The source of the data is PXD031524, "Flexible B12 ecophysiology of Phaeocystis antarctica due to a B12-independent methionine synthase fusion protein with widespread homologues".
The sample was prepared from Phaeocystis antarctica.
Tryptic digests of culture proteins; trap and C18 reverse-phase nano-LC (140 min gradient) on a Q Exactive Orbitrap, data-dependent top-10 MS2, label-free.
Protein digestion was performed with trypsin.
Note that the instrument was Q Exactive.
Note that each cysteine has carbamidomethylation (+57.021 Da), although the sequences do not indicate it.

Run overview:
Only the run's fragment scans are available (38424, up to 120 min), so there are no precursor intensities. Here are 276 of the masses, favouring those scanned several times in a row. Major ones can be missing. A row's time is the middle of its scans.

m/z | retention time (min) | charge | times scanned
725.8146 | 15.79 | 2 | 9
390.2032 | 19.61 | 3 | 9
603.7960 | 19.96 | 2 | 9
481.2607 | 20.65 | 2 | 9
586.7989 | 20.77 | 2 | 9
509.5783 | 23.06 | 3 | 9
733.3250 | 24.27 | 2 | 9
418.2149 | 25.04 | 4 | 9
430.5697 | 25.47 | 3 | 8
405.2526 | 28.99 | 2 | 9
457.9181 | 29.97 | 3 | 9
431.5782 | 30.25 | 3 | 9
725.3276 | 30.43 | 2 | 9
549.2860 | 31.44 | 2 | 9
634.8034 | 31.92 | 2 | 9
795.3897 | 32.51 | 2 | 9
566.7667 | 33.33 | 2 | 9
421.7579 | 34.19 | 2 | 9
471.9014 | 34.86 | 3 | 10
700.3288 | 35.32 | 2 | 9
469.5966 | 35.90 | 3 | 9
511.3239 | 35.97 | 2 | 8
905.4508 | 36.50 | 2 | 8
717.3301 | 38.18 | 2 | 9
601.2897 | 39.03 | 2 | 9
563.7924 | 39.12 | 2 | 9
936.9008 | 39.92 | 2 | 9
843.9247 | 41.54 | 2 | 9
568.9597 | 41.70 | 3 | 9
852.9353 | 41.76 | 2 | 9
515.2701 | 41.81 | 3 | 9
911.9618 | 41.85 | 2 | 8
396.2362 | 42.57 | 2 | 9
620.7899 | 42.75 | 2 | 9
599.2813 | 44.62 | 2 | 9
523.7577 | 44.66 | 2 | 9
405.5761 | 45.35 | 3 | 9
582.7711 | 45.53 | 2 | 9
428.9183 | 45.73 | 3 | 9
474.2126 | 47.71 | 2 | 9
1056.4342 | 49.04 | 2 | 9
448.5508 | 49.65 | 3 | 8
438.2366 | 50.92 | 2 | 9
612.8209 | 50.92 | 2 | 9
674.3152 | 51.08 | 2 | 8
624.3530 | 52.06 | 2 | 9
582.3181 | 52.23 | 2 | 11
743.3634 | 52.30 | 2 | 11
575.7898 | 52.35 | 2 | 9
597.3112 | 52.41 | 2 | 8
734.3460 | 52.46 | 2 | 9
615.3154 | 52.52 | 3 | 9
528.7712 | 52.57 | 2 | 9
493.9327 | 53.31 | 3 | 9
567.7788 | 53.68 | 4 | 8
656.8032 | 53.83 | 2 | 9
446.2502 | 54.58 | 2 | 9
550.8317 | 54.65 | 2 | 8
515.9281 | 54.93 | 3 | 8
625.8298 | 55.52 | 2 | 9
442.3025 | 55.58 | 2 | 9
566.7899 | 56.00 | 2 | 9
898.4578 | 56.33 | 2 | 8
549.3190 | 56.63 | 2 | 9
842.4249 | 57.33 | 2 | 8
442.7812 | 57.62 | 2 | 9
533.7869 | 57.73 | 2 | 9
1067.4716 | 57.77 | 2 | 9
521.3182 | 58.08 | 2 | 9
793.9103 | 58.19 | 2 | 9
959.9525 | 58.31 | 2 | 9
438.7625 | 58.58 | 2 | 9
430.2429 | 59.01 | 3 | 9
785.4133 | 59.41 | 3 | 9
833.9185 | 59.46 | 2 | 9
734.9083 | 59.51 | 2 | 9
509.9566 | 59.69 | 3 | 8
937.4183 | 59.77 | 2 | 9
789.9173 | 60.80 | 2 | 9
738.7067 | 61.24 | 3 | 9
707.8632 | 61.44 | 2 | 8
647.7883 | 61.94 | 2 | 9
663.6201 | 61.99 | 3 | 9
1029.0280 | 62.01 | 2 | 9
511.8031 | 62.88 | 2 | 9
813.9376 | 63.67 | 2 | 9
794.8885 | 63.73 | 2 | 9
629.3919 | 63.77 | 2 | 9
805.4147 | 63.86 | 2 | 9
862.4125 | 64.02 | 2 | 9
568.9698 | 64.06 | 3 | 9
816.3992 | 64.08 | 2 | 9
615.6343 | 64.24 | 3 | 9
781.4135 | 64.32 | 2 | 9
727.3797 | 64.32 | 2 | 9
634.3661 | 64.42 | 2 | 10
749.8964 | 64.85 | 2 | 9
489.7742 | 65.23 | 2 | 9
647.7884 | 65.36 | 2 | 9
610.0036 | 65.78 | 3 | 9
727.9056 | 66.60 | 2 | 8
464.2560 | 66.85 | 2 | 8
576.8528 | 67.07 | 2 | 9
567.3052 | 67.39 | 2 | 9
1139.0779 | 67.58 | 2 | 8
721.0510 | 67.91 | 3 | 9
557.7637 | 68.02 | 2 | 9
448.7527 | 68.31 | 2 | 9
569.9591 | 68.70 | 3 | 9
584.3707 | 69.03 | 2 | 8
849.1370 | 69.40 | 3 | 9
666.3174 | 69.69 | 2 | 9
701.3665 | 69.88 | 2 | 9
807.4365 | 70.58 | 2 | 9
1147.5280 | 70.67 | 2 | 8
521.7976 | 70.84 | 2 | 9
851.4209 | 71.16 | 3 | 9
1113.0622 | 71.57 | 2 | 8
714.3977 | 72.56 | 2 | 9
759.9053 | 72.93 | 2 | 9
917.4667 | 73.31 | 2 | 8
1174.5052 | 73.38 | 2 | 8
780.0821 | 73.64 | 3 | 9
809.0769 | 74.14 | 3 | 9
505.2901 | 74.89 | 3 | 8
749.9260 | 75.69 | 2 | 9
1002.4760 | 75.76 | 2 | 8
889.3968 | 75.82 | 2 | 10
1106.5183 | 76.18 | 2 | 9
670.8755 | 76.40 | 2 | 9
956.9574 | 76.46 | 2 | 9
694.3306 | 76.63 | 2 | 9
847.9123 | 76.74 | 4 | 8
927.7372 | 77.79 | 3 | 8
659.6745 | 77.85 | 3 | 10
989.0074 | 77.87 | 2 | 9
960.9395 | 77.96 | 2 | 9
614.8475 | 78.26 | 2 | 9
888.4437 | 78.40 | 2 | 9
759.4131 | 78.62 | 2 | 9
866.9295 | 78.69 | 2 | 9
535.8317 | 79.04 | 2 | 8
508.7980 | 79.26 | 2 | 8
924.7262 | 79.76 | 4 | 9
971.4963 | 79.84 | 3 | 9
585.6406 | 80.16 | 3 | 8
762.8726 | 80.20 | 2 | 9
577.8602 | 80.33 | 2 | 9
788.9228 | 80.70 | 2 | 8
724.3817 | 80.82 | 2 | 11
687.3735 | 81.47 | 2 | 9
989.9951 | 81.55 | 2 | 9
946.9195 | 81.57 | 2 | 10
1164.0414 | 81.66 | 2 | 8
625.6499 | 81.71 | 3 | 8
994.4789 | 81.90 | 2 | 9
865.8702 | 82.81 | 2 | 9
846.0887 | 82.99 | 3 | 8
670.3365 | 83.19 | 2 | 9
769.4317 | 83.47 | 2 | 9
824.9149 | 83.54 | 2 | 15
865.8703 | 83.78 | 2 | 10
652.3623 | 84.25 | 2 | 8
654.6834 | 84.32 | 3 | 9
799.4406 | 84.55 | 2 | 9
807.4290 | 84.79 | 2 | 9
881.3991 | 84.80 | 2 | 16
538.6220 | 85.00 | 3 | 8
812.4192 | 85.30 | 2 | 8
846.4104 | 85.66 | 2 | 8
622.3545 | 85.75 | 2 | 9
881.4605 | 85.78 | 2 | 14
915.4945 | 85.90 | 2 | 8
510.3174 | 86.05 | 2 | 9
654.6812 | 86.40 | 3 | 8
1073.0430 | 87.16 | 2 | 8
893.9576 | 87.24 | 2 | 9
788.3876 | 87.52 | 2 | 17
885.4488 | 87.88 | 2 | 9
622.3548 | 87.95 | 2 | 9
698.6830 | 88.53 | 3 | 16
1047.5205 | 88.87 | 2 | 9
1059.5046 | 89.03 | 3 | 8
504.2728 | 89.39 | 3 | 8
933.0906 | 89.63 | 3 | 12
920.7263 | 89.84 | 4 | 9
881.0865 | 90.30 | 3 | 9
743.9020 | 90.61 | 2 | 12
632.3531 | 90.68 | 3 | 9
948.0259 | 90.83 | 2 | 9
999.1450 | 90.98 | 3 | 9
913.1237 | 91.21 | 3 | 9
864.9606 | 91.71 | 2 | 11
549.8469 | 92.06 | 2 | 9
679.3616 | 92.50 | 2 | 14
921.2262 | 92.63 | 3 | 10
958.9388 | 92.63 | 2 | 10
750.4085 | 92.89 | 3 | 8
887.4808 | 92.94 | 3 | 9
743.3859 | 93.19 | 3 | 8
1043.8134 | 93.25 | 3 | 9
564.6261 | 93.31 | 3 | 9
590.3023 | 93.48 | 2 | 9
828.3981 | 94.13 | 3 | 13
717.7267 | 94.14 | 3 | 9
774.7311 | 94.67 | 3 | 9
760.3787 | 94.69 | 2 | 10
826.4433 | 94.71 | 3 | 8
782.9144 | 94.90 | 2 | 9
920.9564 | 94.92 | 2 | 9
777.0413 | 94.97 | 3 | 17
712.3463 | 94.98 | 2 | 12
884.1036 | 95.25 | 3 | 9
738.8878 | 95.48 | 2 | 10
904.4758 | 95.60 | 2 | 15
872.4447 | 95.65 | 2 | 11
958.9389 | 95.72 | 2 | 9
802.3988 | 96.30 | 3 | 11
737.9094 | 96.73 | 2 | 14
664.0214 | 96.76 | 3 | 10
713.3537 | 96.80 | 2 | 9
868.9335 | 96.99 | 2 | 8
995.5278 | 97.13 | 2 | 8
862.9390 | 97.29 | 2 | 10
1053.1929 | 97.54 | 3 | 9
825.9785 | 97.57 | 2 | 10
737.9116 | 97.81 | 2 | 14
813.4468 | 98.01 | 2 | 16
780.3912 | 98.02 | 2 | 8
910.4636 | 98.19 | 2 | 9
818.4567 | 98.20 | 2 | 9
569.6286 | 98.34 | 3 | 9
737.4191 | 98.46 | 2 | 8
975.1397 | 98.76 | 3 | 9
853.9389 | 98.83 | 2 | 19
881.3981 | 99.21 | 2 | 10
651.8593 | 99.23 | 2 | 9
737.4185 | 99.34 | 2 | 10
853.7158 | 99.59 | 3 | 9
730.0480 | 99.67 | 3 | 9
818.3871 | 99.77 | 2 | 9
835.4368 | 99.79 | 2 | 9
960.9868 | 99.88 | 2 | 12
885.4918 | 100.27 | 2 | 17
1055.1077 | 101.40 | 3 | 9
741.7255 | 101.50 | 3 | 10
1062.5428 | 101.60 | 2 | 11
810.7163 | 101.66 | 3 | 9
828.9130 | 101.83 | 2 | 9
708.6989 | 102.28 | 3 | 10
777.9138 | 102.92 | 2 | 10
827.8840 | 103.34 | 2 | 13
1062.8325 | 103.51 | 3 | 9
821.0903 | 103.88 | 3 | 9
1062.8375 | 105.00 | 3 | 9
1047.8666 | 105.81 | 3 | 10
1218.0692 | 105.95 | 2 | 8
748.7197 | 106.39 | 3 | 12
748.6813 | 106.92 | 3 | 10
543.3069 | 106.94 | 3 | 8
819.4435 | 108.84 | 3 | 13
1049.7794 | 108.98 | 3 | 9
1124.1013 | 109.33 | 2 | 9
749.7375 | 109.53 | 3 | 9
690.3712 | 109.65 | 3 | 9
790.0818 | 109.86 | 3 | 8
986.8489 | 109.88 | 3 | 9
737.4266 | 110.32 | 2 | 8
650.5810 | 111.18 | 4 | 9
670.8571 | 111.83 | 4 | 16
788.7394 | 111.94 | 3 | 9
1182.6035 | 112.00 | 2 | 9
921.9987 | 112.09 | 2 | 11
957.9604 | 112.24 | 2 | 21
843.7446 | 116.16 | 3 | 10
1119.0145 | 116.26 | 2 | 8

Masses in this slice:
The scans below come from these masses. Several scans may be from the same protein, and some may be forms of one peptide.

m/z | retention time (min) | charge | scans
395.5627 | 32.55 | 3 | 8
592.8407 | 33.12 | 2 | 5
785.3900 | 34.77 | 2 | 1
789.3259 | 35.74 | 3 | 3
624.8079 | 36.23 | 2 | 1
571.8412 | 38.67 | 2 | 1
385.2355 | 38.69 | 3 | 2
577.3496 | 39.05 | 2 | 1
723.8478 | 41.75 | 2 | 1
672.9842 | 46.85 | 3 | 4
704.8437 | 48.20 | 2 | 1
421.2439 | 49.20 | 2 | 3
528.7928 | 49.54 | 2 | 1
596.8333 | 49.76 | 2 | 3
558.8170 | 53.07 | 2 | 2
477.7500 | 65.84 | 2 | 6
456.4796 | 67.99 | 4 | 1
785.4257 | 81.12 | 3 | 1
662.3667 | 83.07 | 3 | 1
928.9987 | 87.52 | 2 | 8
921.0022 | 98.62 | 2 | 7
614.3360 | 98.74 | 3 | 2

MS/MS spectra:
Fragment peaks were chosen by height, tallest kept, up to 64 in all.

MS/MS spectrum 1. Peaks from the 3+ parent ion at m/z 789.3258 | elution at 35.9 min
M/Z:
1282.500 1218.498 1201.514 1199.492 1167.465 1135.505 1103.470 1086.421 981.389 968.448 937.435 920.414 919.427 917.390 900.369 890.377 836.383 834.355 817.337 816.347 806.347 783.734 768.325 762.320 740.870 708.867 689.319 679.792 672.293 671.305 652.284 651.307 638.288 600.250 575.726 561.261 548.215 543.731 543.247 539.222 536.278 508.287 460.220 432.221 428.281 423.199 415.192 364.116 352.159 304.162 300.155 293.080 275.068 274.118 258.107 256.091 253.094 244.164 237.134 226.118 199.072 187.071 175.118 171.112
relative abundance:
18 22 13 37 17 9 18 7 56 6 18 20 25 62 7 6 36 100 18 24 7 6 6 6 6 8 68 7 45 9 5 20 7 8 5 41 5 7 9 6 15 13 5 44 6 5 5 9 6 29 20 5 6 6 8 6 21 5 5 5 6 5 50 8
Proposed peptide: IGEVHDGGATM[+15.9949]DWM[+31.9898]EQEQER, 85%
Source protein: Tr-type G domain-containing protein (PANT1444_LOCUS1542, A0A7S0E1V7)
Annotated peaks: 171.11 is b2, 175.12 is y1, 187.07 is internal GE, 237.13 is internal VH, 253.09 is internal HD, 258.11 is internal EQ, 275.07 is internal M[+31.9898]E-H2O, 293.08 is internal M[+31.9898]E, 300.16 is b3, 304.16 is y2, 352.16 is internal VHD, 364.12 is internal TM[+15.9949]D, 415.19 is y3-NH3, 423.20 is internal GEVH, 432.22 is y3, 460.22 is b10-H2O^2, 508.29 is a5, 536.28 is b5, 543.25 is y4-H2O, 561.26 is y4, 575.73 is y8-NH3^2, 600.25 is b12^2, 651.31 is b6, 671.31 is y5-H2O, 672.29 is y5-NH3, 689.32 is y5, 836.38 is b9, 919.43 is b10-H2O, 937.44 is b10, 981.39 is y7, 1167.47 is y8, 1199.49 is b12, 1282.50 is y9

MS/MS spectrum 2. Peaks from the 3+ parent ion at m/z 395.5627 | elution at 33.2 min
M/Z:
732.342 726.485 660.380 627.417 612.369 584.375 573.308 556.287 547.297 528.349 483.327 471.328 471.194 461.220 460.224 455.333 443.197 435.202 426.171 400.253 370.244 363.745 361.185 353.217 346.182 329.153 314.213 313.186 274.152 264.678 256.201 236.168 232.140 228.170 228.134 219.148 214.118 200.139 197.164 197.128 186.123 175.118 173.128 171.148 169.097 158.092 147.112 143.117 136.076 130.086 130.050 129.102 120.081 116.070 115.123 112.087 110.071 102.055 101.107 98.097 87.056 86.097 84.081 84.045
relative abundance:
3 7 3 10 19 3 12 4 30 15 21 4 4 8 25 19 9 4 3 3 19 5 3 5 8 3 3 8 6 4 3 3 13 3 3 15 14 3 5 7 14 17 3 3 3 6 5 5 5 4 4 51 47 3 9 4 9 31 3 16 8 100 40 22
Proposed peptide: KGLLAEINNGR, 95%
Source protein: Chlorophyll a-b binding protein, chloroplastic (PANT1444_LOCUS19392, A0A7S0I1P5)
Annotated peaks: 84.05 is immonium E-H2O, 84.08 is immonium K-NH3, 86.10 is immonium L/I, 87.06 is immonium N, 101.11 is a1, 102.06 is immonium E, 112.09 is immonium R-NH3, 158.09 is y1-NH3, 169.10 is b2-NH3, 175.12 is y1, 186.12 is b2, 232.14 is y2, 329.15 is y3-NH3, 346.18 is y3, 443.20 is y4-NH3, 455.33 is a5, 460.22 is y4, 483.33 is b5, 556.29 is y5-NH3, 573.31 is y5, 584.38 is a6, 612.37 is b6

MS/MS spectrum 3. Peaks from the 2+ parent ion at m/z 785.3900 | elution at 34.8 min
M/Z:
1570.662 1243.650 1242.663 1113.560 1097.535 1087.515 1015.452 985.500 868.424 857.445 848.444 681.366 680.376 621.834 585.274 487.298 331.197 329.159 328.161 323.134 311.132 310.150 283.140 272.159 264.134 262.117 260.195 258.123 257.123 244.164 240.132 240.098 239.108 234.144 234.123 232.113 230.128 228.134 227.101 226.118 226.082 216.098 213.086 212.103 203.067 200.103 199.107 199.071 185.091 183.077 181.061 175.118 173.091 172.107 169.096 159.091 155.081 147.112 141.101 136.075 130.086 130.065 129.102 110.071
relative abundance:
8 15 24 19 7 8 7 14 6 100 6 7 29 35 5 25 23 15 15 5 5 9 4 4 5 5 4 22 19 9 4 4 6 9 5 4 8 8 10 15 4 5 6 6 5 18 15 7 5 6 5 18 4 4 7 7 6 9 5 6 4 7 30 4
Proposed peptide: WAAQQQPSADGAALR, 99%
Source protein: Tryptophan synthase beta chain-like PALP domain-containing protein (PANT1444_LOCUS5613, A0A7S0E966)
Annotated peaks: 159.09 is immonium W, 175.12 is y1, 200.10 is internal GAA, 230.13 is a2, 258.12 is b2, 328.16 is internal AQQ, 329.16 is b3, 487.30 is y5, 585.27 is b5, 857.45 is y9, 985.50 is y10, 1113.56 is y11

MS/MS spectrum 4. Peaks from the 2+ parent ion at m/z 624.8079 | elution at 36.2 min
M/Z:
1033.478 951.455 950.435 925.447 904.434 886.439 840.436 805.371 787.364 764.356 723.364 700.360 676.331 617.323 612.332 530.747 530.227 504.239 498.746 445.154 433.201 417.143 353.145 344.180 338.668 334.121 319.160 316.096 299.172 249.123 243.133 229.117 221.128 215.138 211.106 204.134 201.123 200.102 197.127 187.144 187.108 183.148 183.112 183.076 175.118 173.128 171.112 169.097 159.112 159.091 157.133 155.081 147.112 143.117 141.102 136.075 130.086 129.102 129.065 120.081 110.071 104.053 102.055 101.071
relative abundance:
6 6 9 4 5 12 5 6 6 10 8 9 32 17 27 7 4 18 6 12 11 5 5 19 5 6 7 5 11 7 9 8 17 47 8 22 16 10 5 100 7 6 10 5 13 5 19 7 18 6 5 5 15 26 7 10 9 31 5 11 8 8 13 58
Proposed peptide: VAQWM[+15.9949]LANDGK, 99%
Source protein: Adenosine kinase (PANT1444_LOCUS18056, A0A7S0HYE6)
Annotated peaks: 101.07 is immonium Q, 104.05 is immonium M, 129.10 is y1-H2O, 130.09 is y1-NH3, 143.12 is a2, 147.11 is y1, 159.09 is immonium W, 171.11 is b2, 187.11 is y2-NH3, 204.13 is y2, 299.17 is b3, 319.16 is y3, 433.20 is y4, 504.24 is y5, 530.75 is y9-H2O^2, 617.32 is y6, 700.36 is y7-CH4SO, 764.36 is y7, 886.44 is y8-CH4SO, 950.44 is y8

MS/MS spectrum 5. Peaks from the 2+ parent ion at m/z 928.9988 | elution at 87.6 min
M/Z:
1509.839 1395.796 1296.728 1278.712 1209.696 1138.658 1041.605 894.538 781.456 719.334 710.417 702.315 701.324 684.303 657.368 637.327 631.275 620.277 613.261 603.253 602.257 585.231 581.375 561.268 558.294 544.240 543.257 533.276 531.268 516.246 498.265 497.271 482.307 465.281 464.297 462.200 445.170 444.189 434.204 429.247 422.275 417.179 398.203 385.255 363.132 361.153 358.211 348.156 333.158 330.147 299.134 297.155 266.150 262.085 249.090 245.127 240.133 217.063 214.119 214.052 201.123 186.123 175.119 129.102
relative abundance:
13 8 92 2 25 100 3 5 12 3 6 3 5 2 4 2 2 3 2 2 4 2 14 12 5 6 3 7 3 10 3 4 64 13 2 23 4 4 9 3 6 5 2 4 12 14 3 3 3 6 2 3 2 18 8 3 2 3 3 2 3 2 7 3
Proposed peptide: VTM[+15.9949]NVSAPFLAEVPPLR, 99%
Source protein: Adenosine kinase (PANT1444_LOCUS18056, A0A7S0HYE6)
Annotated peaks: 175.12 is y1, 186.12 is internal NV-CO, 201.12 is b2, 214.12 is internal NV, 245.13 is internal PF, 249.09 is internal TM[+15.9949], 262.09 is internal M[+15.9949]N, 330.15 is b3-H2O, 348.16 is b3, 358.21 is internal PFL, 361.15 is internal M[+15.9949]NV, 363.13 is internal TM[+15.9949]N, 385.26 is y3, 398.20 is b4-CH4SO, 429.25 is internal APFL, 434.20 is a4, 444.19 is b4-H2O, 445.17 is b4-NH3, 462.20 is b4, 464.30 is y4-H2O, 465.28 is y4-NH3, 482.31 is y4, 497.27 is b5-CH4SO, 533.28 is a5, 543.26 is b5-H2O, 544.24 is b5-NH3, 558.29 is internal PFLAE, 561.27 is b5, 581.38 is y5, 631.28 is b6-NH3, 701.32 is b7-H2O, 702.32 is b7-NH3, 710.42 is y6, 719.33 is b7, 781.46 is y7, 894.54 is y8, 1041.61 is y9, 1138.66 is y10, 1209.70 is y11, 1278.71 is y12-H2O, 1296.73 is y12, 1395.80 is y13, 1509.84 is y14

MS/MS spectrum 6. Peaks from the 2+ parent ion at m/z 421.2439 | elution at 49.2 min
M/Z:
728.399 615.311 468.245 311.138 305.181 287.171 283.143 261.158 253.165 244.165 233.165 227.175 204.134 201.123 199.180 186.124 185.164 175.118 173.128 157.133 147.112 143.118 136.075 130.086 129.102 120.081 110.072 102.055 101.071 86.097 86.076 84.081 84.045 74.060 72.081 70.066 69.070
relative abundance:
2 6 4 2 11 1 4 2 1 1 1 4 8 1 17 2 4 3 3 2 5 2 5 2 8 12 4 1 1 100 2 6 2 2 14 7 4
Proposed peptide: ILFYTGK, 99%
Source protein: Tr-type G domain-containing protein (PANT1444_LOCUS1542, A0A7S0E1V7)
Annotated peaks: 74.06 is immonium T, 84.08 is immonium K-NH3, 86.10 is immonium L/I, 120.08 is immonium F, 129.10 is y1-H2O, 130.09 is y1-NH3, 136.08 is immonium Y, 147.11 is y1, 186.12 is y2-H2O, 199.18 is a2, 204.13 is y2, 227.18 is b2, 233.17 is internal LF-CO, 261.16 is internal LF, 283.14 is internal FY-CO, 287.17 is y3-H2O, 305.18 is y3, 311.14 is internal FY, 468.25 is y4, 615.31 is y5, 728.40 is y6

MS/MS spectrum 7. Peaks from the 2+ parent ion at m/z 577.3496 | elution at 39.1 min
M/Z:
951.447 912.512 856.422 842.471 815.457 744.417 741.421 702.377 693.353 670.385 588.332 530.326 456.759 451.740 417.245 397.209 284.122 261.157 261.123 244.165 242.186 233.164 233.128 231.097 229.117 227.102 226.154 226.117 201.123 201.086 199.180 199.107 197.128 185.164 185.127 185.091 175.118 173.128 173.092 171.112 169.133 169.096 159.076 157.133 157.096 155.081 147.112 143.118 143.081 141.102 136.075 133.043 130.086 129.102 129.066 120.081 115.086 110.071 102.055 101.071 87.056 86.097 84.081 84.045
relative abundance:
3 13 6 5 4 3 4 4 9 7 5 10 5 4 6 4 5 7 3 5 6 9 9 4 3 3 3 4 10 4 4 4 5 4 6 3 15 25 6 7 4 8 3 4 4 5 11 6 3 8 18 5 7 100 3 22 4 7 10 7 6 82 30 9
Proposed peptide: LKPADLVGVNK, 99%
Source protein: Proteasomal ATPase second OB domain-containing protein (PANT1444_LOCUS8046, A0A7S0EHA5)
Annotated peaks: 84.08 is immonium K-NH3, 86.10 is immonium L/I, 87.06 is immonium N, 129.10 is y1-H2O, 130.09 is y1-NH3, 147.11 is y1, 242.19 is b2, 261.16 is y2, 284.12 is internal PAD, 397.21 is internal PADL, 417.25 is y4, 456.76 is y9^2, 744.42 is y7, 815.46 is y8, 912.51 is y9

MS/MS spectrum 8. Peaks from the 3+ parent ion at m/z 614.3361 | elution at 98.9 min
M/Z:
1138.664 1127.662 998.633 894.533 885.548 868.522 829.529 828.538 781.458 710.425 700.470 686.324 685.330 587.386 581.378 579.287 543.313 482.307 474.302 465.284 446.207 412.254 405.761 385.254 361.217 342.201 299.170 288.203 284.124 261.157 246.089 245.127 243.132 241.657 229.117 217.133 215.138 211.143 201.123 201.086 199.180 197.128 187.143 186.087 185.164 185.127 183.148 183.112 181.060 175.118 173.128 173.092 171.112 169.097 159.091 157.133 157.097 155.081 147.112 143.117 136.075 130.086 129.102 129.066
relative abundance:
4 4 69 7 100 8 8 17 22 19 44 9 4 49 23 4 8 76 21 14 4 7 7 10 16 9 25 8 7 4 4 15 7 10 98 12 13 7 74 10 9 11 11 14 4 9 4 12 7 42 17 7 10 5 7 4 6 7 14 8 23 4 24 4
Relative to scan 5, the neutral mass is about 16.00 Da lighter. Recurring here: scan 5's y1, y3, y4, y5, y6, y7, y8 and y10. Moved by the same mass: that scan's b4 to 446.21.
Proposed peptide: VTMNVSAPFLAEVPPLR, 99%
Source protein: Adenosine kinase (PANT1444_LOCUS18056, A0A7S0HYE6)
Annotated peaks: 173.13 is a2, 175.12 is y1, 183.11 is b2-H2O, 201.12 is b2, 241.66 is y4^2, 288.20 is y2, 385.25 is y3, 446.21 is b4, 465.28 is y4-NH3, 482.31 is y4, 581.38 is y5, 685.33 is b7-H2O, 686.32 is b7-NH3, 710.43 is y6, 781.46 is y7, 894.53 is y8, 1138.66 is y10

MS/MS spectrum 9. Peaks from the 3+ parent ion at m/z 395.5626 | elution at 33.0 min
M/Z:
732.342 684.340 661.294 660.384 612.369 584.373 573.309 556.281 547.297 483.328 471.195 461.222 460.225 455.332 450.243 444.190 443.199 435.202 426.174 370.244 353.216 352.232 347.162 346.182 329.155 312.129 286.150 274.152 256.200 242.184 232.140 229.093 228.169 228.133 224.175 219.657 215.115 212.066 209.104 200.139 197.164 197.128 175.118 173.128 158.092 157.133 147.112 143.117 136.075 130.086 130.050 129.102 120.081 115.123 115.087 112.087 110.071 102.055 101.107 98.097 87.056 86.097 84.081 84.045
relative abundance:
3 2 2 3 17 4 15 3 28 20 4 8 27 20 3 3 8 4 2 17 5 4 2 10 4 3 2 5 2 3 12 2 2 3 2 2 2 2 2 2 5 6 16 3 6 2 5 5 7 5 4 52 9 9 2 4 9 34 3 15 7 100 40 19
The same precursor as scan 2 and at about the same time. Shared peaks include scan 2's b5, b6, y1, y2, y3, y4 and y5.
Proposed peptide: KGLLAEINNGR, 85%; else KGLALEINNGR, 15%
Source protein: Chlorophyll a-b binding protein, chloroplastic (PANT1444_LOCUS19392, A0A7S0I1P5)
Annotated peaks (first sequence): 84.05 is immonium E-H2O, 84.08 is immonium K-NH3, 86.10 is immonium L/I, 87.06 is immonium N, 101.11 is a1, 102.06 is immonium E, 112.09 is immonium R-NH3, 158.09 is y1-NH3, 175.12 is y1, 215.12 is y2-NH3, 232.14 is y2, 329.16 is y3-NH3, 346.18 is y3, 443.20 is y4-NH3, 455.33 is a5, 460.23 is y4, 483.33 is b5, 556.28 is y5-NH3, 573.31 is y5, 584.37 is a6, 612.37 is b6, 684.34 is y6-H2O

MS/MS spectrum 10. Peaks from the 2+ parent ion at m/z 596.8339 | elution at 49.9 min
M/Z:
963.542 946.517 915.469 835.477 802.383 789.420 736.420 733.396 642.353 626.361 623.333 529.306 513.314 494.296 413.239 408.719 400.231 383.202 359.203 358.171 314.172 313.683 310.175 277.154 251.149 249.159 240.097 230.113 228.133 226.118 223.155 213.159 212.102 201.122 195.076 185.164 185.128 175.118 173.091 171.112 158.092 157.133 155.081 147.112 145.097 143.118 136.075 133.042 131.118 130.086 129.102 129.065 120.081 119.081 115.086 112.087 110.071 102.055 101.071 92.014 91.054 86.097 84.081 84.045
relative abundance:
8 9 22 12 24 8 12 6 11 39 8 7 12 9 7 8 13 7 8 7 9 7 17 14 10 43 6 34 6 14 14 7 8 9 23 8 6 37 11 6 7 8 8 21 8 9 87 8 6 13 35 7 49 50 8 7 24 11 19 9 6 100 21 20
Proposed peptide: TQQVIEALYK, 99%
Source protein: Thiamine pyrophosphate enzyme TPP-binding domain-containing protein (PANT1444_LOCUS18990, A0A7S0I0H5)
Annotated peaks: 84.05 is immonium E-H2O, 84.08 is immonium K-NH3, 86.10 is immonium L/I, 101.07 is immonium Q, 102.06 is immonium E, 129.10 is y1-H2O, 130.09 is y1-NH3, 136.08 is immonium Y, 147.11 is y1, 212.10 is b2-H2O, 230.11 is b2, 310.18 is y2, 314.17 is internal IEA, 358.17 is b3, 413.24 is internal VIEA, 494.30 is y4, 623.33 is y5, 736.42 is y6, 946.52 is y8-NH3, 963.54 is y8

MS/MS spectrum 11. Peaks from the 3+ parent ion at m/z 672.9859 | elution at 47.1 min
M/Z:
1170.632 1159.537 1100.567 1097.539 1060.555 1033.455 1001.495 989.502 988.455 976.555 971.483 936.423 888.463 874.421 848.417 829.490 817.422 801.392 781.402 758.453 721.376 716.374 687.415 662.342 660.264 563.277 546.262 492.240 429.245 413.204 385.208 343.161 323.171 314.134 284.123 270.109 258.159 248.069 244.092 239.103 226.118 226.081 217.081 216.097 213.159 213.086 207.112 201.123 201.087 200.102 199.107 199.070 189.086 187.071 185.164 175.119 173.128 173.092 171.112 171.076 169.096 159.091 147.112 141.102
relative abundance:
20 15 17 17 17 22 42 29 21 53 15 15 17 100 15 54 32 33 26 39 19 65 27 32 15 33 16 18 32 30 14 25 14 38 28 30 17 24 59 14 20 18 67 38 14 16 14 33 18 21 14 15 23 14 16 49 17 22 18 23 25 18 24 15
Proposed peptide: TDAQCAEAGHFAAGTIIQR, 90%
Source protein: Adenosine kinase (PANT1444_LOCUS18056, A0A7S0HYE6)
Annotated peaks: 175.12 is y1, 189.09 is a2, 199.07 is b2-H2O, 200.10 is internal AAG, 217.08 is b2, 270.11 is b3-H2O, 687.42 is y6, 721.38 is y14^2, 758.45 is y7, 801.39 is y15^2, 829.49 is y8, 976.56 is y9, 1170.63 is y11

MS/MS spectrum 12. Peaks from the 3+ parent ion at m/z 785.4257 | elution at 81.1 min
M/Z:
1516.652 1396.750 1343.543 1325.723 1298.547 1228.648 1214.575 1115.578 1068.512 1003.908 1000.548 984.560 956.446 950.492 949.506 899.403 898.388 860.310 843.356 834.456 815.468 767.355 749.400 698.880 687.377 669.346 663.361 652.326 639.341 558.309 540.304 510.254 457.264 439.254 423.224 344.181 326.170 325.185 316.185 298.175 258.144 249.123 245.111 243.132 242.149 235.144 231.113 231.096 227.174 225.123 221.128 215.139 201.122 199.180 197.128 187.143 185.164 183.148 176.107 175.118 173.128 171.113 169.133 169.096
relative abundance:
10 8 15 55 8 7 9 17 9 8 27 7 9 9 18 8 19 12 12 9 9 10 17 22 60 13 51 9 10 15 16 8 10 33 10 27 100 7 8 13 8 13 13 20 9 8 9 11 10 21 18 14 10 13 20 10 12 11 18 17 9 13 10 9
Proposed peptide: [+42.0106]-SLTITEVATAPIDGQKPGTSGLR, 99%
Source protein: phosphoglucomutase (alpha-D-glucose-1,6-bisphosphate-dependent) (PANT1444_LOCUS11962, A0A7S0EQS2)
Annotated peaks: 169.10 is internal AP, 171.11 is internal VA, 175.12 is y1, 215.14 is a2, 225.12 is b2-H2O, 231.10 is internal TE, 243.13 is b2, 258.14 is internal SGL, 316.19 is a3, 326.17 is b3-H2O, 344.18 is b3, 439.25 is b4-H2O, 457.26 is b4, 540.30 is b5-H2O, 558.31 is b5, 639.34 is internal PIDGQK, 663.36 is y13^2, 669.35 is b6-H2O, 687.38 is y7, 698.88 is y14^2, 749.40 is y15^2, 815.47 is y8, 834.46 is b16^2, 949.51 is y19^2, 1000.55 is y10, 1115.58 is y11, 1228.65 is y12, 1325.72 is y13, 1396.75 is y14

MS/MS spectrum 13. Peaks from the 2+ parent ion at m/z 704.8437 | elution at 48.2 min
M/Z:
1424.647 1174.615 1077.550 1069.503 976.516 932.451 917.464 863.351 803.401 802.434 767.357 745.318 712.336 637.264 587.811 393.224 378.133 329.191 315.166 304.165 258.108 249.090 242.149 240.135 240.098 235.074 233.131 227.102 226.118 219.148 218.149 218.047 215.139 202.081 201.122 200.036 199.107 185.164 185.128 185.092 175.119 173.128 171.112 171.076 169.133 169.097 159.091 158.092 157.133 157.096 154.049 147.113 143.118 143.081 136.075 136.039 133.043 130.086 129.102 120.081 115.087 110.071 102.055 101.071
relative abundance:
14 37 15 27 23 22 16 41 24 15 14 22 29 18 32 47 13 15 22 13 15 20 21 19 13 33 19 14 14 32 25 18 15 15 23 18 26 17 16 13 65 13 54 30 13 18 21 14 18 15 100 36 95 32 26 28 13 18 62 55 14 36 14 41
Proposed peptide: SM[+15.9949]PTSCALDIVAK, 90%
Source protein: phosphoglucomutase (alpha-D-glucose-1,6-bisphosphate-dependent) (PANT1444_LOCUS11962, A0A7S0EQS2)
Annotated peaks: 129.10 is y1-H2O, 130.09 is y1-NH3, 133.04 is immonium C(cam), 147.11 is y1, 171.08 is b2-CH4SO, 201.12 is y2-NH3, 218.15 is y2, 235.07 is b2, 587.81 is y11^2, 976.52 is y9, 1077.55 is y10, 1174.62 is y11

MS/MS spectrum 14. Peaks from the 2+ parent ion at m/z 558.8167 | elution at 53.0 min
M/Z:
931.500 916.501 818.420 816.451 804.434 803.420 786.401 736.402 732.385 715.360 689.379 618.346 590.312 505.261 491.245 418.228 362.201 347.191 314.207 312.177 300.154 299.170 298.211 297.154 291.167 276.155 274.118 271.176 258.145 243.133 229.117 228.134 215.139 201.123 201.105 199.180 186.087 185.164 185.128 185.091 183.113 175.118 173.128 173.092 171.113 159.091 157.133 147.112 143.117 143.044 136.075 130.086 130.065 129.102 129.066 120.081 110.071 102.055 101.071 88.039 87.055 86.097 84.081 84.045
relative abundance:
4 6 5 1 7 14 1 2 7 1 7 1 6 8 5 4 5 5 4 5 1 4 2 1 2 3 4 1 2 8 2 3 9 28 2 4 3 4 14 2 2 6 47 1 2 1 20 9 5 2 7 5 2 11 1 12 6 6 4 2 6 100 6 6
Proposed peptide: SLIANLSAAEK, 99%
Source protein: Adenosine kinase (PANT1444_LOCUS18056, A0A7S0HYE6)
Annotated peaks: 84.05 is immonium E-H2O, 84.08 is immonium K-NH3, 86.10 is immonium L/I, 87.06 is immonium N, 102.06 is immonium E, 129.10 is y1-H2O, 130.09 is y1-NH3, 147.11 is y1, 157.13 is internal IA-CO, 173.13 is a2, 183.11 is b2-H2O, 185.13 is internal IA, 186.09 is internal AN, 201.12 is b2, 228.13 is internal NL, 258.15 is y2-H2O, 276.16 is y2, 298.21 is internal LIA, 299.17 is internal IAN, 314.21 is b3, 347.19 is y3, 418.23 is y4, 505.26 is y5, 618.35 is y6, 715.36 is y7-NH3, 732.39 is y7, 786.40 is y8-NH3, 803.42 is y8, 916.50 is y9

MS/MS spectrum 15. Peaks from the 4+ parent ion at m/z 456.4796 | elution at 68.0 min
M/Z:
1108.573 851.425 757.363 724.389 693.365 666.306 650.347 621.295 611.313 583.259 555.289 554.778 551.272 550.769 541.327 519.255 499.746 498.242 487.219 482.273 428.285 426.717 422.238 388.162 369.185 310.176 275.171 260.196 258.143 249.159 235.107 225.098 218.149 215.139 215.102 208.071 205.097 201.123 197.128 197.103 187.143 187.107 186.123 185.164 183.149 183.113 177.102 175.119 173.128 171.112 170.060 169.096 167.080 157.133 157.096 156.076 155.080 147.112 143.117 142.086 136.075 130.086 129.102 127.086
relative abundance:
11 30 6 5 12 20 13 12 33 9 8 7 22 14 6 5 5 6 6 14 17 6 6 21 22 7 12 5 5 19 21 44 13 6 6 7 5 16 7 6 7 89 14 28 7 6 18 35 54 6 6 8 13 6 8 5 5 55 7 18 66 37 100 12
Proposed peptide: DVSHYIGSIGKDEFGAK, 99%
Source protein: Adenosine kinase (PANT1444_LOCUS18056, A0A7S0HYE6)
Annotated peaks: 129.10 is y1-H2O, 130.09 is y1-NH3, 136.08 is immonium Y, 147.11 is y1, 187.11 is a2, 201.12 is y2-NH3, 215.10 is b2, 218.15 is y2, 258.14 is y3-NH3, 275.17 is y3, 388.16 is internal SHY, 422.24 is y4, 554.78 is y11^2, 666.31 is y6, 851.43 is y8

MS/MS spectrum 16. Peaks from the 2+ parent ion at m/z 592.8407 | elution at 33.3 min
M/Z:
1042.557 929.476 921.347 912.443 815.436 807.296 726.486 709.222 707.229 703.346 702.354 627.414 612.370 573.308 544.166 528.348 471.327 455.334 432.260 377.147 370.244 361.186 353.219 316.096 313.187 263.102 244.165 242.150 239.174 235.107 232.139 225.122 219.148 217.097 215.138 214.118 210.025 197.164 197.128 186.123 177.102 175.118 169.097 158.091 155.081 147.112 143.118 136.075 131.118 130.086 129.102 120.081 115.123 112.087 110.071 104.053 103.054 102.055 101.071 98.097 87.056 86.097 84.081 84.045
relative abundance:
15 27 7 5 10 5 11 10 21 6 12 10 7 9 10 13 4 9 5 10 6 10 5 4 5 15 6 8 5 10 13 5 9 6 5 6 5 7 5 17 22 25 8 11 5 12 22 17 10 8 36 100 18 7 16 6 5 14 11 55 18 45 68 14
Same neutral mass as scan 2, in a different charge state and at about the same time. Shared peaks include scan 2's b2, b6, y1, y2 and y5.
Proposed peptide: KGLLAEINNGR, 60%; else KGLALEINNGR, 20%
Source protein: Chlorophyll a-b binding protein, chloroplastic (PANT1444_LOCUS19392, A0A7S0I1P5), if the peptide is right
Annotated peaks (first sequence): 84.05 is immonium E-H2O, 84.08 is immonium K-NH3, 86.10 is immonium L/I, 87.06 is immonium N, 102.06 is immonium E, 112.09 is immonium R-NH3, 158.09 is y1-NH3, 169.10 is b2-NH3, 175.12 is y1, 186.12 is b2, 232.14 is y2, 573.31 is y5, 612.37 is b6, 702.35 is y6

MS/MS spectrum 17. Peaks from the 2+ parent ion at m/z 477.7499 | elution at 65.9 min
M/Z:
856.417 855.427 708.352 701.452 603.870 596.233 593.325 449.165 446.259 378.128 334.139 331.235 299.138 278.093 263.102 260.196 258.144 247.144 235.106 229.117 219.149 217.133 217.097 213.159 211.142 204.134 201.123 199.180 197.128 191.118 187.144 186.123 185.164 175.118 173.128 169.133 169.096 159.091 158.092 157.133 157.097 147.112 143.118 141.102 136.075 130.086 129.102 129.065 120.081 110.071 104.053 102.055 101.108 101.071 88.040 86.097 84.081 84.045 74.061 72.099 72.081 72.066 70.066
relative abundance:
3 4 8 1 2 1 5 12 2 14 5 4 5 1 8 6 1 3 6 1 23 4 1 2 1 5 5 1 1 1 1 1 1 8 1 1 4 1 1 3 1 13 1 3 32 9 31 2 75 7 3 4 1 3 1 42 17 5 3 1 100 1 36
Proposed peptide: VFDFDAIK, 99%
Source protein: phosphoglucomutase (alpha-D-glucose-1,6-bisphosphate-dependent) (PANT1444_LOCUS11962, A0A7S0EQS2)
Annotated peaks: 72.08 is immonium V, 84.08 is immonium K-NH3, 86.10 is immonium L/I, 88.04 is immonium D, 101.11 is immonium K, 120.08 is immonium F, 129.10 is y1-H2O, 130.09 is y1-NH3, 147.11 is y1, 219.15 is a2, 235.11 is internal FD-CO, 247.14 is b2, 260.20 is y2, 263.10 is internal FD, 331.24 is y3, 334.14 is internal FDA, 378.13 is internal DFD, 446.26 is y4, 449.17 is internal DFDA, 593.33 is y5, 708.35 is y6, 855.43 is y7

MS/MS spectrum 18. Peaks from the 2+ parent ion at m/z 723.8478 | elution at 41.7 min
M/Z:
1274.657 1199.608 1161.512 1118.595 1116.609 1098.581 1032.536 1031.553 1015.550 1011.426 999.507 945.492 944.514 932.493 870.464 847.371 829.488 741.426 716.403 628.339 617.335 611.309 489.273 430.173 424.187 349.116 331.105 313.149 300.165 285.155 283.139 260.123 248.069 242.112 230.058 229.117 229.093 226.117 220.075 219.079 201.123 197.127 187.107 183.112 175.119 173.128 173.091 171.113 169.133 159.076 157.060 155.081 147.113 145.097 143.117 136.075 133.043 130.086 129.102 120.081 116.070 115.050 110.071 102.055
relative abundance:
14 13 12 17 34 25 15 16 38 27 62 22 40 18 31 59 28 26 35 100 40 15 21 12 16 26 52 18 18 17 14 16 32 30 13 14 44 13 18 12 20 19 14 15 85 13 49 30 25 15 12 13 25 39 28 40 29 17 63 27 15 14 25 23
Proposed peptide: not identified

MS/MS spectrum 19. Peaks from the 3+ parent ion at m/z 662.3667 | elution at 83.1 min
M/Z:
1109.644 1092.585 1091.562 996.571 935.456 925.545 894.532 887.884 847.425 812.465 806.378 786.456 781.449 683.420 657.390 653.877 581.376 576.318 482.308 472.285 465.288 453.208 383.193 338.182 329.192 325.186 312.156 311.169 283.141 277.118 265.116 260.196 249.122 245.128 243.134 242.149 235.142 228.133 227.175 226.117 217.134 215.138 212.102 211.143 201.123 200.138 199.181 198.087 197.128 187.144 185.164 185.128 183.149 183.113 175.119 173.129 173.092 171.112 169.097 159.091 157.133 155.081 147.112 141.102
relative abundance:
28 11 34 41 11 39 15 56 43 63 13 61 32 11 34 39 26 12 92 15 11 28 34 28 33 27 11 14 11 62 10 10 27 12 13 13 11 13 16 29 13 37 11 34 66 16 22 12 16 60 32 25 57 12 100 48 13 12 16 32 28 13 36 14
Compared with scan 5, this peptide measures about 128.10 Da heavier. Recurring here: that scan's y1, y4, y5, y7 and y8. Shifted by that mass: that scan's b7 to 847.43 (b8 here).
Proposed peptide: KVTM[+15.9949]NVSAPFLAEVPPLR, 90%
Source protein: Adenosine kinase (PANT1444_LOCUS18056, A0A7S0HYE6)
Annotated peaks: 175.12 is y1, 211.14 is b2-NH3, 465.29 is y4-NH3, 482.31 is y4, 581.38 is y5, 781.45 is y7, 847.43 is b8, 894.53 is y8, 1091.56 is b10

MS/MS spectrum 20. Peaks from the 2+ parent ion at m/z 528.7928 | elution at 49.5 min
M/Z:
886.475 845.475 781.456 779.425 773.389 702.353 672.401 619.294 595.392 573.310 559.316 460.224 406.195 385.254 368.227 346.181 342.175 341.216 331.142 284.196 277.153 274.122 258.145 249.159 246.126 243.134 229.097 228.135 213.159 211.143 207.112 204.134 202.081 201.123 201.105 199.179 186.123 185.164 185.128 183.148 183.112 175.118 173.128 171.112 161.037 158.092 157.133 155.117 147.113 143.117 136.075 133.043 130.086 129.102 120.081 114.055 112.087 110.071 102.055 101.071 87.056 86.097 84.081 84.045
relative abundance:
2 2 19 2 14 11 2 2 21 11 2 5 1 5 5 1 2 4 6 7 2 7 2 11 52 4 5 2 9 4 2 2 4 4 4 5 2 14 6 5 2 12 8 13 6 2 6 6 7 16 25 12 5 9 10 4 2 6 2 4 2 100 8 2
Compared with scan 9, the neutral mass is about 128.09 Da lighter. The peaks in common include scan 9's y1, y3, y4 and y5.
Proposed peptide: GLLAEINNGR, 99%
Source protein: Chlorophyll a-b binding protein, chloroplastic (PANT1444_LOCUS19392, A0A7S0I1P5)
Annotated peaks: 84.05 is immonium E-H2O, 86.10 is immonium L/I, 87.06 is immonium N, 102.06 is immonium E, 112.09 is immonium R-NH3, 143.12 is a2, 158.09 is y1-NH3, 171.11 is b2, 175.12 is y1, 284.20 is b3, 342.18 is internal INN, 346.18 is y3, 460.22 is y4, 573.31 is y5, 702.35 is y6, 773.39 is y7, 886.48 is y8

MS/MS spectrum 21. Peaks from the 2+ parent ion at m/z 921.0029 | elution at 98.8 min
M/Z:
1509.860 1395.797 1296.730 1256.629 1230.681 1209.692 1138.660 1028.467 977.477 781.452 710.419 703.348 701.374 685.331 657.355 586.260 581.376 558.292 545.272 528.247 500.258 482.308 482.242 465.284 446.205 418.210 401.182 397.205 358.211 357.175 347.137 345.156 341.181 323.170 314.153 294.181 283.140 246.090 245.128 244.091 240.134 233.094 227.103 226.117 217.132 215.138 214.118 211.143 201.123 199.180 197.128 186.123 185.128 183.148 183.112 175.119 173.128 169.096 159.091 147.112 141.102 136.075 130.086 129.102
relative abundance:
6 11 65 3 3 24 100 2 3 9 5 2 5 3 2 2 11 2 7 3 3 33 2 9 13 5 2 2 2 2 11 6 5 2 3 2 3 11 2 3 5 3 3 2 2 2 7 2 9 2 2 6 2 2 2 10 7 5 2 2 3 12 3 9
Same neutral mass as scan 8, in a different charge state and at about the same time. The peaks in common include that scan's b2, b4, y1, y4, y5, y6, y7 and y10.
Proposed peptide: VTMNVSAPFLAEVPPLR, 99%
Source protein: Adenosine kinase (PANT1444_LOCUS18056, A0A7S0HYE6)
Annotated peaks: 141.10 is internal AP-CO, 169.10 is internal AP, 173.13 is a2, 175.12 is y1, 183.11 is b2-H2O, 183.15 is internal PL-CO, 185.13 is internal LA, 186.12 is internal NV-CO, 197.13 is internal VP, 201.12 is b2, 211.14 is internal PL, 214.12 is internal NV, 217.13 is internal PF-CO, 233.09 is internal TM, 245.13 is internal PF, 246.09 is internal MN, 294.18 is internal VPP, 314.15 is b3-H2O, 345.16 is internal MNV, 347.14 is internal TMN, 358.21 is internal PFL, 397.21 is internal AEVP, 418.21 is a4, 446.21 is b4, 465.28 is y4-NH3, 482.31 is y4, 528.25 is b5-NH3, 545.27 is b5, 558.29 is internal PFLAE, 581.38 is y5, 657.36 is internal PFLAEV, 685.33 is b7-H2O, 703.35 is b7, 710.42 is y6, 781.45 is y7, 1138.66 is y10, 1209.69 is y11, 1296.73 is y12, 1395.80 is y13

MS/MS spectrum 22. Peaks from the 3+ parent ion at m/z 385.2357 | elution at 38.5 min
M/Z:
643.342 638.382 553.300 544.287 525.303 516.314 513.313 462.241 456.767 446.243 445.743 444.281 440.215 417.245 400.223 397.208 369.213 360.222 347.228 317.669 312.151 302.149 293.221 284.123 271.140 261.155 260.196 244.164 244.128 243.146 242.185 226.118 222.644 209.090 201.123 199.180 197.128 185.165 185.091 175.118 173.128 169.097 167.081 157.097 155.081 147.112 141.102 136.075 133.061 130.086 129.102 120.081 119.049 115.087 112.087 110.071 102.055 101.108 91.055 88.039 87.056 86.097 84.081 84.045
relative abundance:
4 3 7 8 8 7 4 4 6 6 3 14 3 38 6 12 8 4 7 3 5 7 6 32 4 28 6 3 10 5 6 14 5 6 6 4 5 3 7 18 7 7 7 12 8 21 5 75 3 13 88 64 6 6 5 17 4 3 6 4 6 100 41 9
Same neutral mass as scan 7, at another charge. Shared peaks include scan 7's b2, y1, y2, y4 and y9^2.
Proposed peptide: LKPADLVGVNK, 99%
Source protein: Proteasomal ATPase second OB domain-containing protein (PANT1444_LOCUS8046, A0A7S0EHA5)
Annotated peaks: 84.08 is immonium K-NH3, 86.10 is immonium L/I, 87.06 is immonium N, 88.04 is immonium D, 101.11 is immonium K, 129.10 is y1-H2O, 130.09 is y1-NH3, 147.11 is y1, 197.13 is b4-NH3^2, 242.19 is b2, 243.15 is y2-H2O, 244.13 is y2-NH3, 261.16 is y2, 271.14 is internal GVN, 284.12 is internal PAD, 360.22 is y3, 397.21 is internal PADL, 400.22 is y4-NH3, 417.25 is y4, 456.77 is y9^2, 516.31 is y5, 525.30 is b5, 553.30 is internal PADLVG, 638.38 is b6

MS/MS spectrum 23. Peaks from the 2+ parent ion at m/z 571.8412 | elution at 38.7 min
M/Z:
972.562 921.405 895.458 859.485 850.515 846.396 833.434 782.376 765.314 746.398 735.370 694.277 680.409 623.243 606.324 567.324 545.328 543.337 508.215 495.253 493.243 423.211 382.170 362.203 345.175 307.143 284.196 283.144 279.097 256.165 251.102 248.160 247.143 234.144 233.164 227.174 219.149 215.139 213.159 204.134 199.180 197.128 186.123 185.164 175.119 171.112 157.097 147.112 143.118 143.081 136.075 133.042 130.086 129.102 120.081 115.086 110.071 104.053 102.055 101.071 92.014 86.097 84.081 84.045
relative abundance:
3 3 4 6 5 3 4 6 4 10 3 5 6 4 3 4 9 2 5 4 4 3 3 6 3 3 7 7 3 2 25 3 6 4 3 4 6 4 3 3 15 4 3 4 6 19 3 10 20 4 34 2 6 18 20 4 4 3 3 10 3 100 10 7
Proposed peptide: AVIISNPTISK, 99%
Source protein: Gfo/Idh/MocA-like oxidoreductase N-terminal domain-containing protein (PANT1444_LOCUS14766, A0A7S0HRT0)
Annotated peaks: 84.08 is immonium K-NH3, 86.10 is immonium L/I, 129.10 is y1-H2O, 130.09 is y1-NH3, 143.12 is a2, 147.11 is y1, 171.11 is b2, 234.14 is y2, 284.20 is b3, 545.33 is y5, 746.40 is y7, 859.49 is y8, 972.56 is y9
Likely co-fragmented peptide: DYQELMNTK (2+, m/z 571.26): 248.16 is y2, 279.10 is b2, 362.20 is y3, 493.24 is y4, 606.32 is y5, 735.37 is y6

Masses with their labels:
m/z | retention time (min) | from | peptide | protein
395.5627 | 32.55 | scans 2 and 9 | KGLLAEINNGR | Chlorophyll a-b binding protein, chloroplastic (A0A7S0I1P5)
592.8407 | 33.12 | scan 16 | KGLLAEINNGR (uncertain) | Chlorophyll a-b binding protein, chloroplastic (A0A7S0I1P5), if the peptide is right
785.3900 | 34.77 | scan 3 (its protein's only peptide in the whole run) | WAAQQQPSADGAALR | Tryptophan synthase beta chain-like PALP domain-containing protein (A0A7S0E966) (rests on one peptide)
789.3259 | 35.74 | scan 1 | IGEVHDGGATM[+15.9949]DWM[+31.9898]EQEQER | Tr-type G domain-containing protein (A0A7S0E1V7)
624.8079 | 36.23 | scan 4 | VAQWM[+15.9949]LANDGK | Adenosine kinase (A0A7S0HYE6)
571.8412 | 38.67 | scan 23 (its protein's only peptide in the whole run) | AVIISNPTISK | Gfo/Idh/MocA-like oxidoreductase N-terminal domain-containing protein (A0A7S0HRT0) (rests on one peptide)
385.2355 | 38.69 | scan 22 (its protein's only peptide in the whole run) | LKPADLVGVNK | Proteasomal ATPase second OB domain-containing protein (A0A7S0EHA5) (rests on one peptide)
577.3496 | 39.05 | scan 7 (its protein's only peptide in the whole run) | LKPADLVGVNK | Proteasomal ATPase second OB domain-containing protein (A0A7S0EHA5) (rests on one peptide)
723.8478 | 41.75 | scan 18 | unknown | -
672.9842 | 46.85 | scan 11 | TDAQCAEAGHFAAGTIIQR | Adenosine kinase (A0A7S0HYE6)
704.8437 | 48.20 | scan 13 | SM[+15.9949]PTSCALDIVAK | phosphoglucomutase (alpha-D-glucose-1,6-bisphosphate-dependent) (A0A7S0EQS2)
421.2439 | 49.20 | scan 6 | ILFYTGK | Tr-type G domain-containing protein (A0A7S0E1V7)
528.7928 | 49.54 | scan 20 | GLLAEINNGR | Chlorophyll a-b binding protein, chloroplastic (A0A7S0I1P5)
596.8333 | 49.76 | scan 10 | TQQVIEALYK | Thiamine pyrophosphate enzyme TPP-binding domain-containing protein (A0A7S0I0H5)
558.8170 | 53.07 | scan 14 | SLIANLSAAEK | Adenosine kinase (A0A7S0HYE6)
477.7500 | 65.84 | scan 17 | VFDFDAIK | phosphoglucomutase (alpha-D-glucose-1,6-bisphosphate-dependent) (A0A7S0EQS2)
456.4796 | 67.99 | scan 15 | DVSHYIGSIGKDEFGAK | Adenosine kinase (A0A7S0HYE6)
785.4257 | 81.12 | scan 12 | [+42.0106]-SLTITEVATAPIDGQKPGTSGLR | phosphoglucomutase (alpha-D-glucose-1,6-bisphosphate-dependent) (A0A7S0EQS2)
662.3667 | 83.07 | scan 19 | KVTM[+15.9949]NVSAPFLAEVPPLR | Adenosine kinase (A0A7S0HYE6)
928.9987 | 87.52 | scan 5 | VTM[+15.9949]NVSAPFLAEVPPLR | Adenosine kinase (A0A7S0HYE6)
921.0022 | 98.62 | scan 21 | VTMNVSAPFLAEVPPLR | Adenosine kinase (A0A7S0HYE6)
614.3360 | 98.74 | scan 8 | VTMNVSAPFLAEVPPLR | Adenosine kinase (A0A7S0HYE6)

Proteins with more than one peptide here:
- Scans 1 and 6: 2 peptides of Tr-type G domain-containing protein (PANT1444_LOCUS1542, A0A7S0E1V7). These scans cover residues 77-83 and 87-106 of its 180 residues.
- Scans 2, 9 and 20: 2 peptides of Chlorophyll a-b binding protein, chloroplastic (PANT1444_LOCUS19392, A0A7S0I1P5). These scans cover residues 41-51 of its 109 residues. Scan 16 may belong here too.
- Scans 4, 5, 8, 11, 14, 15, 19 and 21: 6 peptides of Adenosine kinase (PANT1444_LOCUS18056, A0A7S0HYE6). These scans cover residues 46-56, 58-74, 109-119, 170-187 and 299-317 of its 332 residues.
- Scans 12, 13 and 17: 3 peptides of phosphoglucomutase (alpha-D-glucose-1,6-bisphosphate-dependent) (PANT1444_LOCUS11962, A0A7S0EQS2). These scans cover residues 2-24, 204-211 and 352-364 of its 603 residues.